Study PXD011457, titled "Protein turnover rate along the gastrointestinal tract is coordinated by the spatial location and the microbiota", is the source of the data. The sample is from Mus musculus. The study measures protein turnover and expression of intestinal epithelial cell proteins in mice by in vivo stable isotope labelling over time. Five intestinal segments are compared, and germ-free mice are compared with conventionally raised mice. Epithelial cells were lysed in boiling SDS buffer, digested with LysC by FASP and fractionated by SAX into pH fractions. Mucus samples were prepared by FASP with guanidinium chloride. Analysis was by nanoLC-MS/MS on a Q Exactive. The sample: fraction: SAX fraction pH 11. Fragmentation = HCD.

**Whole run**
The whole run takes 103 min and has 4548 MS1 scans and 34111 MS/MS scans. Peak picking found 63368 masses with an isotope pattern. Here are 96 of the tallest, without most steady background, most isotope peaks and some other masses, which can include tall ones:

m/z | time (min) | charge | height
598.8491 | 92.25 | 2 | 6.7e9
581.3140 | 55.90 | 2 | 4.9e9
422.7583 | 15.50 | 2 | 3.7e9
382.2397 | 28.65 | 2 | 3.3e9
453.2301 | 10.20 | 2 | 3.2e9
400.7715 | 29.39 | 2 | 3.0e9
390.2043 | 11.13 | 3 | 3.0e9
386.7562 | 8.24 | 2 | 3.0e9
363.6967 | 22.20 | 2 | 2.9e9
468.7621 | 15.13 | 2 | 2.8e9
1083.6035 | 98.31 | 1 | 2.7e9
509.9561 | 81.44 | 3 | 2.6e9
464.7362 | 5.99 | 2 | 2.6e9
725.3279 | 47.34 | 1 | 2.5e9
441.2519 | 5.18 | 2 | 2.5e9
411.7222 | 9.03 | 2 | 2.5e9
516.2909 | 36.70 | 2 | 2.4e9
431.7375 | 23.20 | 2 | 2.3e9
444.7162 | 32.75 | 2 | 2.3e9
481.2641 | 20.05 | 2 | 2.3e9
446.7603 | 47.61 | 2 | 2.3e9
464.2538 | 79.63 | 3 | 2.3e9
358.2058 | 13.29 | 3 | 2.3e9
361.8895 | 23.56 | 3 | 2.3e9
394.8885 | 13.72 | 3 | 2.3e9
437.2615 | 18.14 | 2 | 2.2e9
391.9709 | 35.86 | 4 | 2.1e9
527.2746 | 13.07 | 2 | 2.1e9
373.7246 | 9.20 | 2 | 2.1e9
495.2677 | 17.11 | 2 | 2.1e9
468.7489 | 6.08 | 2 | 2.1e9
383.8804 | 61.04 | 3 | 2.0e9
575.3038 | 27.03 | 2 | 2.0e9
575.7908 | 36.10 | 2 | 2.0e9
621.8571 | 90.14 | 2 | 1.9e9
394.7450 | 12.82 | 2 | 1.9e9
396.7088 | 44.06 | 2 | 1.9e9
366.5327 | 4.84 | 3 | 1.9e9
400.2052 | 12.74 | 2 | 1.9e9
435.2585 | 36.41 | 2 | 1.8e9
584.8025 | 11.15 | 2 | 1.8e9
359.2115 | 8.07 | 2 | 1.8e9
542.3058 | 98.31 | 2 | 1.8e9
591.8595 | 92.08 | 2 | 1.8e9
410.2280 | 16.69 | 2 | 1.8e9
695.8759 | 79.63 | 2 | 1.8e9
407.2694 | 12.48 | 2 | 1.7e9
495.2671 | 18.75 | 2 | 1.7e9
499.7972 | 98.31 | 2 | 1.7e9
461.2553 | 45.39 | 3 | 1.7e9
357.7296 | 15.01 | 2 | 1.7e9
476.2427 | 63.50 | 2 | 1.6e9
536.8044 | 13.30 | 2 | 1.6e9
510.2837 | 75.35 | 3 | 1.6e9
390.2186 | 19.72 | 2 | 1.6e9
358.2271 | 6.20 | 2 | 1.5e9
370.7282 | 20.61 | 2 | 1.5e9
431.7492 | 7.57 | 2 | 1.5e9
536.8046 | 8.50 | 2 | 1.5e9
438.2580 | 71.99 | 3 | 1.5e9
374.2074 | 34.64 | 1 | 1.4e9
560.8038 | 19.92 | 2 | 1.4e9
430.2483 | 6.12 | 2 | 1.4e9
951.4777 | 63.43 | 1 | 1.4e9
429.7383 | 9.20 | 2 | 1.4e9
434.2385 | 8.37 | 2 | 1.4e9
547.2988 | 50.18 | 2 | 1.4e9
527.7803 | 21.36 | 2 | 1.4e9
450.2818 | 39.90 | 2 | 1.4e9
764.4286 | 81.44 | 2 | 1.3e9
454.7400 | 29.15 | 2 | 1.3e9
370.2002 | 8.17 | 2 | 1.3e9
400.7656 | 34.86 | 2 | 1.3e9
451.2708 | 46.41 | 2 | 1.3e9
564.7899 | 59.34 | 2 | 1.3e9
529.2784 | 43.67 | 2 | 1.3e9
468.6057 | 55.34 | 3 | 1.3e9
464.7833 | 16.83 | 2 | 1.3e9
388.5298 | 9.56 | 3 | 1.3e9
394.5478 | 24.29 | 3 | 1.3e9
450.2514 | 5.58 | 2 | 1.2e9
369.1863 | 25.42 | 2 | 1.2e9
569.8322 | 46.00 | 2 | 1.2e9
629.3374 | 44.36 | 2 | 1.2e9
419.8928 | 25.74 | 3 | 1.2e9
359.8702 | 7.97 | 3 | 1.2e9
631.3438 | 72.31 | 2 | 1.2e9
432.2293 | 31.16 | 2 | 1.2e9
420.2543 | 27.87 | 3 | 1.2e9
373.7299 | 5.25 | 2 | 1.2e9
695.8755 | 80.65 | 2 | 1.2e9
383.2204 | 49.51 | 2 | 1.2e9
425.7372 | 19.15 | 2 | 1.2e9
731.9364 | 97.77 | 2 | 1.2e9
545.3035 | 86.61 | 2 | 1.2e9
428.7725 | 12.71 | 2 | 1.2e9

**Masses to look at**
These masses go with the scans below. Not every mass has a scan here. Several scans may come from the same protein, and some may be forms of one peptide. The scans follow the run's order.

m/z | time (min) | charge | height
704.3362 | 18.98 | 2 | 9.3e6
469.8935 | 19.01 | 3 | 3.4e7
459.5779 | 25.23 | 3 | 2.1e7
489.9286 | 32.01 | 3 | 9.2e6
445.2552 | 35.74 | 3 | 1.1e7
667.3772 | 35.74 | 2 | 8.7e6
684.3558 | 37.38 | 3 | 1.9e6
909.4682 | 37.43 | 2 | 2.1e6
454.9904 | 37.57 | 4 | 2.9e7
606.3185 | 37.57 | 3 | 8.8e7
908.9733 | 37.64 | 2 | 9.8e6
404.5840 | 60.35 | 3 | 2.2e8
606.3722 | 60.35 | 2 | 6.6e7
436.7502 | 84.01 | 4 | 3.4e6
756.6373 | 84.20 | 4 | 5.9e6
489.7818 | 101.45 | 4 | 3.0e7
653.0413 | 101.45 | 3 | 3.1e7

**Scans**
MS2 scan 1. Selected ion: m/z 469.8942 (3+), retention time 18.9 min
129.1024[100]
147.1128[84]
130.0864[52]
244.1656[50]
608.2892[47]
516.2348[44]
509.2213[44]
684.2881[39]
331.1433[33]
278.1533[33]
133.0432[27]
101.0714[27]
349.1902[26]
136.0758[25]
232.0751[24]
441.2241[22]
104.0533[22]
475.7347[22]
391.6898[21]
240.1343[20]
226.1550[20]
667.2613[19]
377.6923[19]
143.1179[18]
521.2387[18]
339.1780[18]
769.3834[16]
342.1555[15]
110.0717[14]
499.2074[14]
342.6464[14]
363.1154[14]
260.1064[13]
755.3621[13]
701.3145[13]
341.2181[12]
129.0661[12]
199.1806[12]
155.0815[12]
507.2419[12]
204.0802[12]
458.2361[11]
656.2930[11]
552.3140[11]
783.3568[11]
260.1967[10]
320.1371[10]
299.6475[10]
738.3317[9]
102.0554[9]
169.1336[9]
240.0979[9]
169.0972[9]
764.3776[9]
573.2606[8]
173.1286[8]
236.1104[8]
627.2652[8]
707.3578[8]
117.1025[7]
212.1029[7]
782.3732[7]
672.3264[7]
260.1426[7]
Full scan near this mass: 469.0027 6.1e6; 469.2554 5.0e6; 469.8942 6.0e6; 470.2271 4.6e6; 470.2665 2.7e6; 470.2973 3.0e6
Peak identities: 147.1128 y1 +K; 278.1533 y2 +M; 349.1902 y3 +A; 509.2213 y4 +C[Carbamidomethyl]; 608.2892 y5 +V; 707.3578 y6 +V; 764.3776 y7 +G; 516.2348 b4; 701.3145 b6 +QG; 129.1024 y1-H2O; 130.0864 y1-NH3; 260.1426 y2-H2O; 339.1780 b3-NH3; 499.2074 b4-NH3; 627.2652 b5-NH3; 684.2881 b6-NH3; 342.1555 b6-H2O++; 342.6464 b6-NH3++; 782.3732 b7-H2O; 783.3568 b7-NH3; 391.6898 b7-H2O++; 441.2241 b8-H2O++; 521.2387 b9-H2O++; 101.0714 a1; 204.0802 internal C[Carbamidomethyl]A-CO; 232.0751 internal C[Carbamidomethyl]A; 260.1064 internal VC[Carbamidomethyl]; 331.1433 internal VC[Carbamidomethyl]A; 363.1154 internal C[Carbamidomethyl]AM; 104.0533 imm(M); 133.0432 imm(C(cam))
Candidate: QARC[Carbamidomethyl]QGVVC[Carbamidomethyl]AMK
Certainty: confident
From: Cold shock domain-containing protein E1 (Csde1, Q91W50)

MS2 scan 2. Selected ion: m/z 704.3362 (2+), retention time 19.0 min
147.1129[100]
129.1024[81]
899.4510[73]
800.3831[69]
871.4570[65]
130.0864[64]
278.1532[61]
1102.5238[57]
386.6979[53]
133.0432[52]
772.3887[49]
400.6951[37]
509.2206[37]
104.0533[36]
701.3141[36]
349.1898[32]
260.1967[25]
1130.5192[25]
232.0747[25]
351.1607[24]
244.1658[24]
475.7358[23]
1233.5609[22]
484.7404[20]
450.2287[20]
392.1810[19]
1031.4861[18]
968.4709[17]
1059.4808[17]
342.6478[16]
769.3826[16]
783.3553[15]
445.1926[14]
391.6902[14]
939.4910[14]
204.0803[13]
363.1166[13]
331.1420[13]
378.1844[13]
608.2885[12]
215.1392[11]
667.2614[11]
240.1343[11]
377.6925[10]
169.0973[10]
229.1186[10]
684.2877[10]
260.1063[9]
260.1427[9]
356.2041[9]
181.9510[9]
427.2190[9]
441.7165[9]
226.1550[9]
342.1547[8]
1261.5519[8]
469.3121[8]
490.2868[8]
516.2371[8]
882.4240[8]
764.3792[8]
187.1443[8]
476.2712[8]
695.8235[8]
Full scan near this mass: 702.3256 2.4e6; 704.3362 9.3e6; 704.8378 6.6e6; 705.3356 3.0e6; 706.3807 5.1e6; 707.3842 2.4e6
The same neutral mass as scan 1, at another charge and at about the same time. Shared peaks include scan 1's b4, b6, y1, y2, y3, y4, y5 and y7.
Peak identities: 147.1129 y1 +K; 278.1532 y2 +M; 349.1898 y3 +A; 509.2206 y4 +C[Carbamidomethyl]; 608.2885 y5 +V; 764.3792 y7 +GV; 356.2041 b3 +QAR; 516.2371 b4 +C[Carbamidomethyl]; 701.3141 b6 +QG; 351.1607 b6++; 800.3831 b7 +V; 400.6951 b7++; 899.4510 b8 +V; 450.2287 b8++; 1059.4808 b9 +C[Carbamidomethyl]; 1130.5192 b10 +A; 1261.5519 b11 +M; 129.1024 y1-H2O; 130.0864 y1-NH3; 260.1427 y2-H2O; 684.2877 b6-NH3; 342.1547 b6-H2O++; 342.6478 b6-NH3++; 783.3553 b7-NH3; 391.6902 b7-H2O++; 392.1810 b7-NH3++; 882.4240 b8-NH3; 441.7165 b8-NH3++; 772.3887 a7; 871.4570 a8; 1031.4861 a9; 1102.5238 a10; 1233.5609 a11; 695.8235 parent-NH3++; 204.0803 internal C[Carbamidomethyl]A-CO; 232.0747 internal C[Carbamidomethyl]A; 260.1063 internal VC[Carbamidomethyl]; 331.1420 internal VC[Carbamidomethyl]A; 363.1166 internal C[Carbamidomethyl]AM; 104.0533 imm(M); 133.0432 imm(C(cam))
Candidate: QARC[Carbamidomethyl]QGVVC[Carbamidomethyl]AMK
Certainty: confident
From: Cold shock domain-containing protein E1 (Csde1, Q91W50)

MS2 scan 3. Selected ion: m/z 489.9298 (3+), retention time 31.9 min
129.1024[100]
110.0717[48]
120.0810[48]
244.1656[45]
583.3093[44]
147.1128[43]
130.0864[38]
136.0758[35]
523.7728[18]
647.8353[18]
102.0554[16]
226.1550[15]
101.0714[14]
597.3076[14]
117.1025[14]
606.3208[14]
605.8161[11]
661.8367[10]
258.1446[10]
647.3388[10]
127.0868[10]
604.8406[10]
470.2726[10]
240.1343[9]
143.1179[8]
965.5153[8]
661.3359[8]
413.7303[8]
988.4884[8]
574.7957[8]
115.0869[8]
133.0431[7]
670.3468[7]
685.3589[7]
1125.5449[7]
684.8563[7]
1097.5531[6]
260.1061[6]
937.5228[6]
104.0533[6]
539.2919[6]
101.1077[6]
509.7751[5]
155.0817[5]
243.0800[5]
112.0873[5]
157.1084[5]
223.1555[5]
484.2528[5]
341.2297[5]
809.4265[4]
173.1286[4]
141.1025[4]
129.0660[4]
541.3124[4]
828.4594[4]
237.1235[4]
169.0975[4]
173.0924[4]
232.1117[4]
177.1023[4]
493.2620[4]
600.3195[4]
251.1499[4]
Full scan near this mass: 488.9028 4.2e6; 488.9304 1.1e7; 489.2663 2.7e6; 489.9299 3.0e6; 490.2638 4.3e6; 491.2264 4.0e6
Peak identities: 147.1128 y1 +K; 240.1343 y4++ +GFQ; 341.2297 b3 +RAL; 470.2726 b4 +E; 541.3124 b5 +A; 670.3468 b6 +E; 413.7303 b7++ +R; 523.7728 b9++ +YG; 597.3076 b10++ +F; 661.3359 b11++ +Q; 129.1024 y1-H2O; 130.0864 y1-NH3; 258.1446 y2-NH3; 647.3388 y11-H2O++; 809.4265 b7-NH3; 484.2528 parent-NH3+++; 101.0714 imm(Q); 101.1077 imm(K); 102.0554 imm(E); 112.0873 imm(R-NH3); 120.0810 imm(F); 136.0758 imm(Y); 661.8367 b11++ M+1
Candidate: RALEAERYGFQK
Certainty: confident
From: Pleckstrin homology domain containing, family A member 5 (Plekha5, E9Q6H8)

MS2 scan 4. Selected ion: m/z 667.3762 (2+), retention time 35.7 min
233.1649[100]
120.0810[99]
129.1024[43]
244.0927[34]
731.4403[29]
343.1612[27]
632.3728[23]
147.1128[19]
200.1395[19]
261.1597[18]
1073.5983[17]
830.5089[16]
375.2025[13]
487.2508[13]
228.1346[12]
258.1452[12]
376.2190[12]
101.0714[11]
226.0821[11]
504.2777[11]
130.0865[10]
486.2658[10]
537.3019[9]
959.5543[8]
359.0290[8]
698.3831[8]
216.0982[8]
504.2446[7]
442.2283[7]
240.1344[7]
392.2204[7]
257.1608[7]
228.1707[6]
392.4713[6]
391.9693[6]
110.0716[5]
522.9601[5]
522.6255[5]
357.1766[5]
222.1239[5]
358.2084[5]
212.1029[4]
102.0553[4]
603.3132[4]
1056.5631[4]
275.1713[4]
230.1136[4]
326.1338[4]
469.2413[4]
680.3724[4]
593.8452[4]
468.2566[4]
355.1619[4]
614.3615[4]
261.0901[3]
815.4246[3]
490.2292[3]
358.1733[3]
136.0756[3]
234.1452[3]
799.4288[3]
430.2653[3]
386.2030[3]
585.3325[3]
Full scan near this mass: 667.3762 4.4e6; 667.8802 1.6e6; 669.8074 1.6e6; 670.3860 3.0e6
Peak identities: 147.1128 y1 +K; 275.1713 y2 +Q; 376.2190 y3 +T; 504.2777 y4 +Q; 632.3728 y5 +K; 731.4403 y6 +V; 830.5089 y7 +V; 959.5543 y8 +E; 1073.5983 y9 +N; 537.3019 y9++; 593.8452 y10++ +I; 261.1597 b2 +FI; 375.2025 b3 +N; 504.2446 b4 +E; 603.3132 b5 +V; 129.1024 y1-H2O; 130.0865 y1-NH3; 257.1608 y2-H2O; 258.1452 y2-NH3; 358.2084 y3-H2O; 486.2658 y4-H2O; 487.2508 y4-NH3; 614.3615 y5-H2O; 1056.5631 y9-NH3; 585.3325 y10-NH3++; 358.1733 b3-NH3; 233.1649 a2; 200.1395 internal IN-CO; 212.1029 internal QT-H2O; 216.0982 internal NE-CO; 226.0821 internal NE-H2O; 228.1346 internal IN; 228.1707 internal VK; 230.1136 internal QT; 244.0927 internal NE; 343.1612 internal NEV; 357.1766 internal INE; 442.2283 internal NEVV; 101.0714 imm(Q); 102.0553 imm(E); 120.0810 imm(F)
Candidate: FINEVVKQTQK
Certainty: confident
From: 4-trimethylaminobutyraldehyde dehydrogenase (Aldh9a1, Q9JLJ2)

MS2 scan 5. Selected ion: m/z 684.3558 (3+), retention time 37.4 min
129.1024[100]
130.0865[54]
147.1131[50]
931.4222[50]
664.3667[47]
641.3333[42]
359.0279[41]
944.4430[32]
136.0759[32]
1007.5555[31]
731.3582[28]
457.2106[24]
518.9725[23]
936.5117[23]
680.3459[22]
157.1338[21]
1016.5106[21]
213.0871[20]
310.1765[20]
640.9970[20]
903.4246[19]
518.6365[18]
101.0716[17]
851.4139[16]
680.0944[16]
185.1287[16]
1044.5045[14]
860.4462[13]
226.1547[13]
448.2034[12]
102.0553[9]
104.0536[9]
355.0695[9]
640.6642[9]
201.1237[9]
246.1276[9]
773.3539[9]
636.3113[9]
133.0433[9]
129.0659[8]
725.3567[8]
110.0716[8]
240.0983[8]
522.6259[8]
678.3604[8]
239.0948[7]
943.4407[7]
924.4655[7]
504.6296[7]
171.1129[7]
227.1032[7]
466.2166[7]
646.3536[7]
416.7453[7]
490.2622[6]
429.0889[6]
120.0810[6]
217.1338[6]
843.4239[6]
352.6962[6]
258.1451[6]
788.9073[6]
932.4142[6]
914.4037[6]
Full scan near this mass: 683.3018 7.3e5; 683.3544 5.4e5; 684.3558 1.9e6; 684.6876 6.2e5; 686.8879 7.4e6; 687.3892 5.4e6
Peak identities: 147.1131 y1 +K; 664.3667 y6; 936.5117 y9 +GSK; 1007.5555 y10 +A; 773.3539 b7; 931.4222 b9 +TG; 466.2166 b9++; 1044.5045 b10 +L; 129.1024 y1-H2O; 130.0865 y1-NH3; 646.3536 y6-H2O; 240.0983 b2-NH3; 914.4037 b9-NH3; 457.2106 b9-H2O++; 851.4139 b17-NH3++; 101.0716 a1; 903.4246 a9; 1016.5106 a10; 678.3604 parent-H2O+++; 102.0553 imm(E); 120.0810 imm(F)
Candidate: QQRGSSETGLAGSKPFSSVK
Certainty: fairly confident
From: Pleckstrin homology domain containing, family A member 5 (Plekha5, E9Q6H8)

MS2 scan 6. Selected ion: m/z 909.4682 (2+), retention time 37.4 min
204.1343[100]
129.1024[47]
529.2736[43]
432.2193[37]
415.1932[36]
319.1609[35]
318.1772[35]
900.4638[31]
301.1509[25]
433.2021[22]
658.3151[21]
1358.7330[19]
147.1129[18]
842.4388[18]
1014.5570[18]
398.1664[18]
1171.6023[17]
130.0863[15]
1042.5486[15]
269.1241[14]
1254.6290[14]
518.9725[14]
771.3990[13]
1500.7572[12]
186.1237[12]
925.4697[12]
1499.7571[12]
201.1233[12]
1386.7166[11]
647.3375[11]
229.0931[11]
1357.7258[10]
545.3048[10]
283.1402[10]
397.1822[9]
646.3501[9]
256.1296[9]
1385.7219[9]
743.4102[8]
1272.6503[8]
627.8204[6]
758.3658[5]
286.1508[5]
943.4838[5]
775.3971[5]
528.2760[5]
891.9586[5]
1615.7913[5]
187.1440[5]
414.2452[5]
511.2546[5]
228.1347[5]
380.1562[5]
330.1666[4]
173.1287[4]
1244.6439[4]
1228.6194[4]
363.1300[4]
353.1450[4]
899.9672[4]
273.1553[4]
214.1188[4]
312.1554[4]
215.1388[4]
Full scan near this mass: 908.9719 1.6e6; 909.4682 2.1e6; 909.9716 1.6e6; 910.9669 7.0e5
Peak identities: 147.1129 y1 +K; 204.1343 y2 +G; 318.1772 y3 +N; 432.2193 y4 +N; 545.3048 y5 +I; 646.3501 y6 +T; 775.3971 y7 +E; 286.1508 b2 +ER; 414.2452 b3 +K; 529.2736 b4 +D; 658.3151 b5 +E; 771.3990 b6 +I; 842.4388 b7 +A; 943.4838 b8 +T; 1042.5486 b9 +V; 1171.6023 b10 +E; 1272.6503 b11 +T; 1385.7219 b12 +I; 1499.7571 b13 +N; 129.1024 y1-H2O; 130.0863 y1-NH3; 186.1237 y2-H2O; 301.1509 y3-NH3; 415.1932 y4-NH3; 528.2760 y5-NH3; 758.3658 y7-NH3; 269.1241 b2-NH3; 925.4697 b8-H2O; 1254.6290 b11-H2O; 627.8204 b11-H2O++; 1014.5570 a9; 1244.6439 a11; 1357.7258 a12; 899.9672 parent-H2O++; 900.4638 parent-NH3++; 173.1287 internal TV-CO; 187.1440 internal TI-CO; 201.1233 internal TV; 215.1388 internal TI; 228.1347 internal IN; 229.0931 internal NN; 312.1554 internal TVE-H2O; 330.1666 internal TVE; 1358.7330 a12 M+1; 1386.7166 b12 M+1; 1500.7572 b13 M+1
Candidate: ERKDEIATVETINNGK with an M+1 precursor
Certainty: leaning
From: 4-trimethylaminobutyraldehyde dehydrogenase (Aldh9a1, Q9JLJ2), if the peptide is right

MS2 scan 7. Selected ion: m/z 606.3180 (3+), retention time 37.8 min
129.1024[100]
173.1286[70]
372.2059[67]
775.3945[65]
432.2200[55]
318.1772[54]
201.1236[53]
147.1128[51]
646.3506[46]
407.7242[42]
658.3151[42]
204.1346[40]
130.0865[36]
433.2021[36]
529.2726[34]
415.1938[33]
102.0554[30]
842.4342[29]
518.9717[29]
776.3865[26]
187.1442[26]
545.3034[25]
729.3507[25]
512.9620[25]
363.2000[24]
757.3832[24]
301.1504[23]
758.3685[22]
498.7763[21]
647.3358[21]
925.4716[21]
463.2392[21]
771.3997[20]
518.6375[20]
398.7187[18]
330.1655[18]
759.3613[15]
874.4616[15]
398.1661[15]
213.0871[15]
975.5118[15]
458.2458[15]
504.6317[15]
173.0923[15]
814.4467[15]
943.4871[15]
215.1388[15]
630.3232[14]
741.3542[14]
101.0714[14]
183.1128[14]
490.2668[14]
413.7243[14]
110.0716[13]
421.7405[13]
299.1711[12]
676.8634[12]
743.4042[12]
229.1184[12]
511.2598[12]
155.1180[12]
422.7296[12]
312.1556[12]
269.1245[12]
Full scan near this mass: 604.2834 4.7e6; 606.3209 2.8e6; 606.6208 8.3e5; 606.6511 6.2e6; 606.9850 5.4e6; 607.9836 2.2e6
Peak identities: 147.1128 y1 +K; 204.1346 y2 +G; 318.1772 y3 +N; 432.2200 y4 +N; 545.3034 y5 +I; 646.3506 y6 +T; 775.3945 y7 +E; 874.4616 y8 +V; 975.5118 y9 +T; 529.2726 b4; 658.3151 b5 +E; 771.3997 b6 +I; 842.4342 b7 +A; 943.4871 b8 +T; 129.1024 y1-H2O; 130.0865 y1-NH3; 301.1504 y3-NH3; 415.1938 y4-NH3; 757.3832 y7-H2O; 758.3685 y7-NH3; 269.1245 b2-NH3; 511.2598 b4-H2O; 925.4716 b8-H2O; 463.2392 b8-H2O++; 102.0554 a1; 630.3232 a5; 743.4042 a6; 814.4467 a7; 173.0923 internal AT; 173.1286 internal TV-CO; 183.1128 internal TV-H2O; 187.1442 internal TI-CO; 201.1236 internal TV; 215.1388 internal TI; 229.1184 internal VE; 312.1556 internal TVE-H2O; 330.1655 internal TVE
Candidate: ERKDEIATVETINNGK
Certainty: confident
From: 4-trimethylaminobutyraldehyde dehydrogenase (Aldh9a1, Q9JLJ2)

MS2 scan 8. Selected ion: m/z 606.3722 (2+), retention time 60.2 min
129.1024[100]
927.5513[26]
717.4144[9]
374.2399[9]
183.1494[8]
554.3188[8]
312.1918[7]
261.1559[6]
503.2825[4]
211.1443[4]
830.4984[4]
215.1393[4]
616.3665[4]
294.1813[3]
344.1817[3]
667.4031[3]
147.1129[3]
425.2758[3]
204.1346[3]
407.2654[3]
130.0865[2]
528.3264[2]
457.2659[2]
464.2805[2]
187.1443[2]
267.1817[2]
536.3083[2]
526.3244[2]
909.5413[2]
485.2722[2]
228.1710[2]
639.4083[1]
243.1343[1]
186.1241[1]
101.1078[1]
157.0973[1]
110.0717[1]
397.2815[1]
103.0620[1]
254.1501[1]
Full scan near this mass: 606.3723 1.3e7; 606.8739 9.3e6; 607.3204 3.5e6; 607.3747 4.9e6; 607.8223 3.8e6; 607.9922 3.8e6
Peak identities: 147.1129 y1 +K; 204.1346 y2 +G; 261.1559 y3 +G; 374.2399 y4 +L; 503.2825 y5 +E; 616.3665 y6 +L; 717.4144 y7 +T; 830.4984 y8 +I; 927.5513 y9 +P; 464.2805 y9++; 528.3264 y10++ +K; 157.0973 b2 +GV; 130.0865 y1-NH3; 186.1241 y2-H2O; 485.2722 y5-H2O; 909.5413 y9-H2O; 267.1817 b3-H2O; 129.1024 a2; 183.1494 internal PI-CO; 187.1443 internal IT-CO; 211.1443 internal PI; 215.1393 internal IT; 228.1710 internal VK; 243.1343 internal LE; 294.1813 internal PIT-H2O; 312.1918 internal PIT; 344.1817 internal TLE; 425.2758 internal PITL; 457.2659 internal ITLE; 554.3188 internal PITLE; 667.4031 internal PITLEL; 101.1078 imm(K)
Candidate: GVKPITLELGGK
Certainty: confident
From: 4-trimethylaminobutyraldehyde dehydrogenase (Aldh9a1, Q9JLJ2)

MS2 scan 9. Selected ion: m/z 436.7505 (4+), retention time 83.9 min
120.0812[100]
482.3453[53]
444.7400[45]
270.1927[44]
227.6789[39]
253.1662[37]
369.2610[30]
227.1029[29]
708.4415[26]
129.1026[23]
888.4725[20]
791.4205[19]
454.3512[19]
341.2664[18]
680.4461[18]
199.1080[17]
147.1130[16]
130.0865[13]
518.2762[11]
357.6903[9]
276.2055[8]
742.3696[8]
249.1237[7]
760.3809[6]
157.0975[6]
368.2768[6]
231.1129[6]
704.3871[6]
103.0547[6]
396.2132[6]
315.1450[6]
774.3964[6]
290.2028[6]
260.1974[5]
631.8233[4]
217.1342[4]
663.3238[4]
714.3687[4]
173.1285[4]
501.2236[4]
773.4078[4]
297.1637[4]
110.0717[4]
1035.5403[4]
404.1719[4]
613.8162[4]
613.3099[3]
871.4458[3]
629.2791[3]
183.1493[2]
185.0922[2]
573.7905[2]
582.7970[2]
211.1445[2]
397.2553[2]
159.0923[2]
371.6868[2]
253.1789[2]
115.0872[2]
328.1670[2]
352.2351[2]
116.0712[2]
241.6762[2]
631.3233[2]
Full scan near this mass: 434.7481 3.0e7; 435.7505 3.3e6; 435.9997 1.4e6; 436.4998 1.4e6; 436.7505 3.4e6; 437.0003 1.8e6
Peak identities: 147.1130 y1 +K; 260.1974 y2 +L; 704.3871 y5 +C[Carbamidomethyl]RQ; 791.4205 y6 +S; 396.2132 y6++; 888.4725 y7 +P; 444.7400 y7++; 1035.5403 y8 +F; 518.2762 y8++; 582.7970 y9++ +E; 631.3233 y10++ +P; 270.1927 b2 +LR; 369.2610 b3 +V; 482.3453 b4 +L; 241.6762 b4++; 290.2028 b5++ +P; 708.4415 b6 +E; 129.1026 y1-H2O; 130.0865 y1-NH3; 773.4078 y6-H2O; 774.3964 y6-NH3; 871.4458 y7-NH3; 573.7905 y9-H2O++; 253.1662 b2-NH3; 352.2351 b3-NH3; 341.2664 a3; 454.3512 a4; 680.4461 a6; 157.0975 internal PS-CO; 183.1493 internal LP-CO; 185.0922 internal PS; 199.1080 internal PE-CO; 211.1445 internal LP; 227.1029 internal PE; 404.1719 internal SC[Carbamidomethyl]R; 501.2236 internal PSC[Carbamidomethyl]R; 629.2791 internal PSC[Carbamidomethyl]RQ; 742.3696 internal PSC[Carbamidomethyl]RQL; 120.0812 imm(F); 631.8233 y10++ M+1
Candidate: LRVLPEFPSC[Carbamidomethyl]RQLK with an M+1 precursor
Certainty: confident
From: Leucine-rich repeat-containing protein 40 (Lrrc40, Q9CRC8)

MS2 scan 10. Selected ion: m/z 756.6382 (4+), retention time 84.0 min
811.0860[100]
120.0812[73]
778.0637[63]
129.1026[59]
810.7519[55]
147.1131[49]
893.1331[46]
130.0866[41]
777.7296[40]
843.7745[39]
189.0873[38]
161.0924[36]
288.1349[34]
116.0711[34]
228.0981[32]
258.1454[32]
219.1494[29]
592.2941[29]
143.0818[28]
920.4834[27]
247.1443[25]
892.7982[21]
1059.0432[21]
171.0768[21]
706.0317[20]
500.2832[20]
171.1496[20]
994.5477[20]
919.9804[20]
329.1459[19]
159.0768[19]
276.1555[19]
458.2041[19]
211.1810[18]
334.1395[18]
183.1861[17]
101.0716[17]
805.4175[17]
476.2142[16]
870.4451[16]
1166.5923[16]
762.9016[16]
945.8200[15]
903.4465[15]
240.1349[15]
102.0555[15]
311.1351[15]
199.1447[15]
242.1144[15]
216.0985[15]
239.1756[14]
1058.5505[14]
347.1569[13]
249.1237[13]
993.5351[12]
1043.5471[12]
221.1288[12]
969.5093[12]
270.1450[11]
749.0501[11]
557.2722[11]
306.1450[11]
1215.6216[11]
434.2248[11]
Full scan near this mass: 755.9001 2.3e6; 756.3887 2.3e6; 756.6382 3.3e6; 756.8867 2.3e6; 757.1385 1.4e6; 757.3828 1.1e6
Peak identities: 147.1131 y1 +K; 276.1555 y2 +E; 434.2248 y4 +GT; 592.2941 y6 +AS; 903.4465 y9 +PVD; 1058.5505 y20++; 706.0317 y20+++; 777.7296 y22+++ +SQ; 1215.6216 y23++ +V; 810.7519 y23+++; 843.7745 y24+++ +V; 892.7982 y25+++ +F; 189.0873 b2 +ST; 347.1569 b4 +GT; 811.0860 b23+++; 129.1026 y1-H2O; 130.0866 y1-NH3; 258.1454 y2-H2O; 288.1349 y6-NH3++; 557.2722 y11-H2O++; 171.0768 b2-H2O; 228.0981 b3-H2O; 329.1459 b4-H2O; 476.2142 b5-H2O; 161.0924 a2; 159.0768 internal TG; 171.1496 internal VV-CO; 199.1447 internal VV; 216.0985 internal SQ; 219.1494 internal FV-CO; 221.1288 internal TF-CO; 247.1443 internal FV; 249.1237 internal TF; 306.1450 internal GTF; 101.0716 imm(Q); 102.0555 imm(E); 120.0812 imm(F); 778.0637 y22+++ M+1; 893.1331 y25+++ M+1; 1059.0432 y20++ M+1
Candidate: STGTFVVSQPLNYRGGARVEPVDASGTEK with an M+1 precursor
Certainty: fairly confident
From: 4-trimethylaminobutyraldehyde dehydrogenase (Aldh9a1, Q9JLJ2)

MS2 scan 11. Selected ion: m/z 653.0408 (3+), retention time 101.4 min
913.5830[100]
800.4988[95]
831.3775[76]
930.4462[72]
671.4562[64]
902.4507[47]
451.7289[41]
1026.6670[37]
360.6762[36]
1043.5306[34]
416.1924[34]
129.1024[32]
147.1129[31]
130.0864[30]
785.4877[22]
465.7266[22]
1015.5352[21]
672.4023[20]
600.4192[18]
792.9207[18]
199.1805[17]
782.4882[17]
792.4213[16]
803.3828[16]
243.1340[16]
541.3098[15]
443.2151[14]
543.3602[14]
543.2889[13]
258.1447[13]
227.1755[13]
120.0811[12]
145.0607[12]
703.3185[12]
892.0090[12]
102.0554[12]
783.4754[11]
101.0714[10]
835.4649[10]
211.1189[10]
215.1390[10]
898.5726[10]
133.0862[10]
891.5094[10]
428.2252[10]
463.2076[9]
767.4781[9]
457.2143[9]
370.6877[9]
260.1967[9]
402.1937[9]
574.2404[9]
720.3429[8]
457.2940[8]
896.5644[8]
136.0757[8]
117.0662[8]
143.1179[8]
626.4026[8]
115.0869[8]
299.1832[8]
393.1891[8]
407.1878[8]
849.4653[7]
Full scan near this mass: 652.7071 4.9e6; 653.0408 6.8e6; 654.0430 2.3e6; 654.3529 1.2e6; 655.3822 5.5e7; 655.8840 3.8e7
Peak identities: 147.1129 y1 +K; 260.1967 y2 +I; 600.4192 y5 +ARI; 671.4562 y6 +A; 800.4988 y7 +E; 913.5830 y8 +L; 457.2940 y8++; 1026.6670 y9 +L; 145.0607 b2 +SG; 258.1447 b3 +L; 543.2889 b5 +ER; 703.3185 b6 +C[Carbamidomethyl]; 831.3775 b7 +Q; 416.1924 b7++; 930.4462 b8 +V; 465.7266 b8++; 1043.5306 b9 +L; 792.4213 b14++; 129.1024 y1-H2O; 130.0864 y1-NH3; 782.4882 y7-H2O; 783.4754 y7-NH3; 896.5644 y8-NH3; 407.1878 b7-H2O++; 457.2143 b8-NH3++; 117.0662 a2; 803.3828 a7; 902.4507 a8; 1015.5352 a9; 199.1805 internal LL-CO; 215.1390 internal LE-CO; 227.1755 internal LL; 243.1340 internal LE; 299.1832 internal AAR; 428.2252 internal EAAR; 574.2404 internal ERC[Carbamidomethyl]Q; 101.0714 imm(Q); 102.0554 imm(E); 792.9207 b14++ M+1
Candidate: SGLERC[Carbamidomethyl]QVLLEAARIIK with an M+1 precursor
Certainty: confident
From: 4-trimethylaminobutyraldehyde dehydrogenase (Aldh9a1, Q9JLJ2)

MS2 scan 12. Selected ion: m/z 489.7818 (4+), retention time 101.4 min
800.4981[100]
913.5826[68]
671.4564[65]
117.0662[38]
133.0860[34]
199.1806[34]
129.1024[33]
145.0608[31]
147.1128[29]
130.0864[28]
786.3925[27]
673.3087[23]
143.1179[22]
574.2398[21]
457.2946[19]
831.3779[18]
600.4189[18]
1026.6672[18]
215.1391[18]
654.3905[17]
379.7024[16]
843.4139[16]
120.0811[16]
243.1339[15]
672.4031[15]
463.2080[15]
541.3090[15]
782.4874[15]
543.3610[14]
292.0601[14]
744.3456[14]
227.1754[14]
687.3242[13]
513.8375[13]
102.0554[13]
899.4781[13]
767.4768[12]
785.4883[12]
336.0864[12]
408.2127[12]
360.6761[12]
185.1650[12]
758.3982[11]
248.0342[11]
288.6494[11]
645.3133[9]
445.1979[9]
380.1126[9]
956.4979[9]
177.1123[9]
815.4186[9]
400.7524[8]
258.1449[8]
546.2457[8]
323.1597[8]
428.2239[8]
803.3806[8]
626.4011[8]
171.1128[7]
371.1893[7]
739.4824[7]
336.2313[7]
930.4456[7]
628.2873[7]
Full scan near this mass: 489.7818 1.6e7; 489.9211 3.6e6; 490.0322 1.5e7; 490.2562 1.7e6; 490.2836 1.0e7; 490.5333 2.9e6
Peak identities: 147.1128 y1 +K; 600.4189 y5; 671.4564 y6 +A; 336.2313 y6++; 800.4981 y7 +E; 400.7524 y7++; 913.5826 y8 +L; 457.2946 y8++; 1026.6672 y9 +L; 513.8375 y9++; 145.0608 b2 +SG; 258.1449 b3 +L; 831.3779 b7; 930.4456 b8 +V; 129.1024 y1-H2O; 130.0864 y1-NH3; 782.4874 y7-H2O; 117.0662 a2; 803.3806 a7; 143.1179 internal GL-CO; 171.1128 internal GL; 199.1806 internal LL-CO; 215.1391 internal LE-CO; 227.1754 internal LL; 243.1339 internal LE; 428.2239 internal EAAR; 445.1979 internal RC[Carbamidomethyl]Q; 574.2398 internal ERC[Carbamidomethyl]Q; 102.0554 imm(E)
Candidate: SGLERC[Carbamidomethyl]QVLLEAARIIK
Certainty: confident
From: 4-trimethylaminobutyraldehyde dehydrogenase (Aldh9a1, Q9JLJ2)

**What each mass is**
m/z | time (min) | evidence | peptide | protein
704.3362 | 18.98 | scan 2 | QARC[Carbamidomethyl]QGVVC[Carbamidomethyl]AMK | Csde1
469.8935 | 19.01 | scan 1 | QARC[Carbamidomethyl]QGVVC[Carbamidomethyl]AMK | Csde1
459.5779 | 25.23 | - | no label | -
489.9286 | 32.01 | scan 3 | RALEAERYGFQK | Plekha5
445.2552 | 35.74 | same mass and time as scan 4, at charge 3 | FINEVVKQTQK | Aldh9a1
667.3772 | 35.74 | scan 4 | FINEVVKQTQK | Aldh9a1
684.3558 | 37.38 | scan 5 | QQRGSSETGLAGSKPFSSVK | Plekha5
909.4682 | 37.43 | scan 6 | ERKDEIATVETINNGK with an M+1 precursor (uncertain) | Aldh9a1, if the peptide is right
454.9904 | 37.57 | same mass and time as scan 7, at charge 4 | ERKDEIATVETINNGK | Aldh9a1
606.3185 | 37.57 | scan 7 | ERKDEIATVETINNGK | Aldh9a1
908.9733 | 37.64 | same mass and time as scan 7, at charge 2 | ERKDEIATVETINNGK | Aldh9a1
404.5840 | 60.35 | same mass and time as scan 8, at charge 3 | GVKPITLELGGK | Aldh9a1
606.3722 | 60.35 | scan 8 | GVKPITLELGGK | Aldh9a1
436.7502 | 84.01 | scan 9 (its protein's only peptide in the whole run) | LRVLPEFPSC[Carbamidomethyl]RQLK with an M+1 precursor | Lrrc40 (rests on one peptide)
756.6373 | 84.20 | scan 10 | STGTFVVSQPLNYRGGARVEPVDASGTEK with an M+1 precursor | Aldh9a1
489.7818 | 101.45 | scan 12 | SGLERC[Carbamidomethyl]QVLLEAARIIK | Aldh9a1
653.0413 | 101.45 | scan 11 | SGLERC[Carbamidomethyl]QVLLEAARIIK with an M+1 precursor | Aldh9a1

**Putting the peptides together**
- Scans 3 and 5: 2 peptides of Pleckstrin homology domain containing, family A member 5 (Plekha5, E9Q6H8). These scans cover residues 327-338 and 880-899 of its 1269 residues.
- Scans 4, 7, 8, 10, 11 and 12: 5 peptides of 4-trimethylaminobutyraldehyde dehydrogenase (Aldh9a1, Q9JLJ2). These scans cover residues 2-30, 69-101, 247-258 and 304-314 of its 494 residues. Scan 6 may belong here too.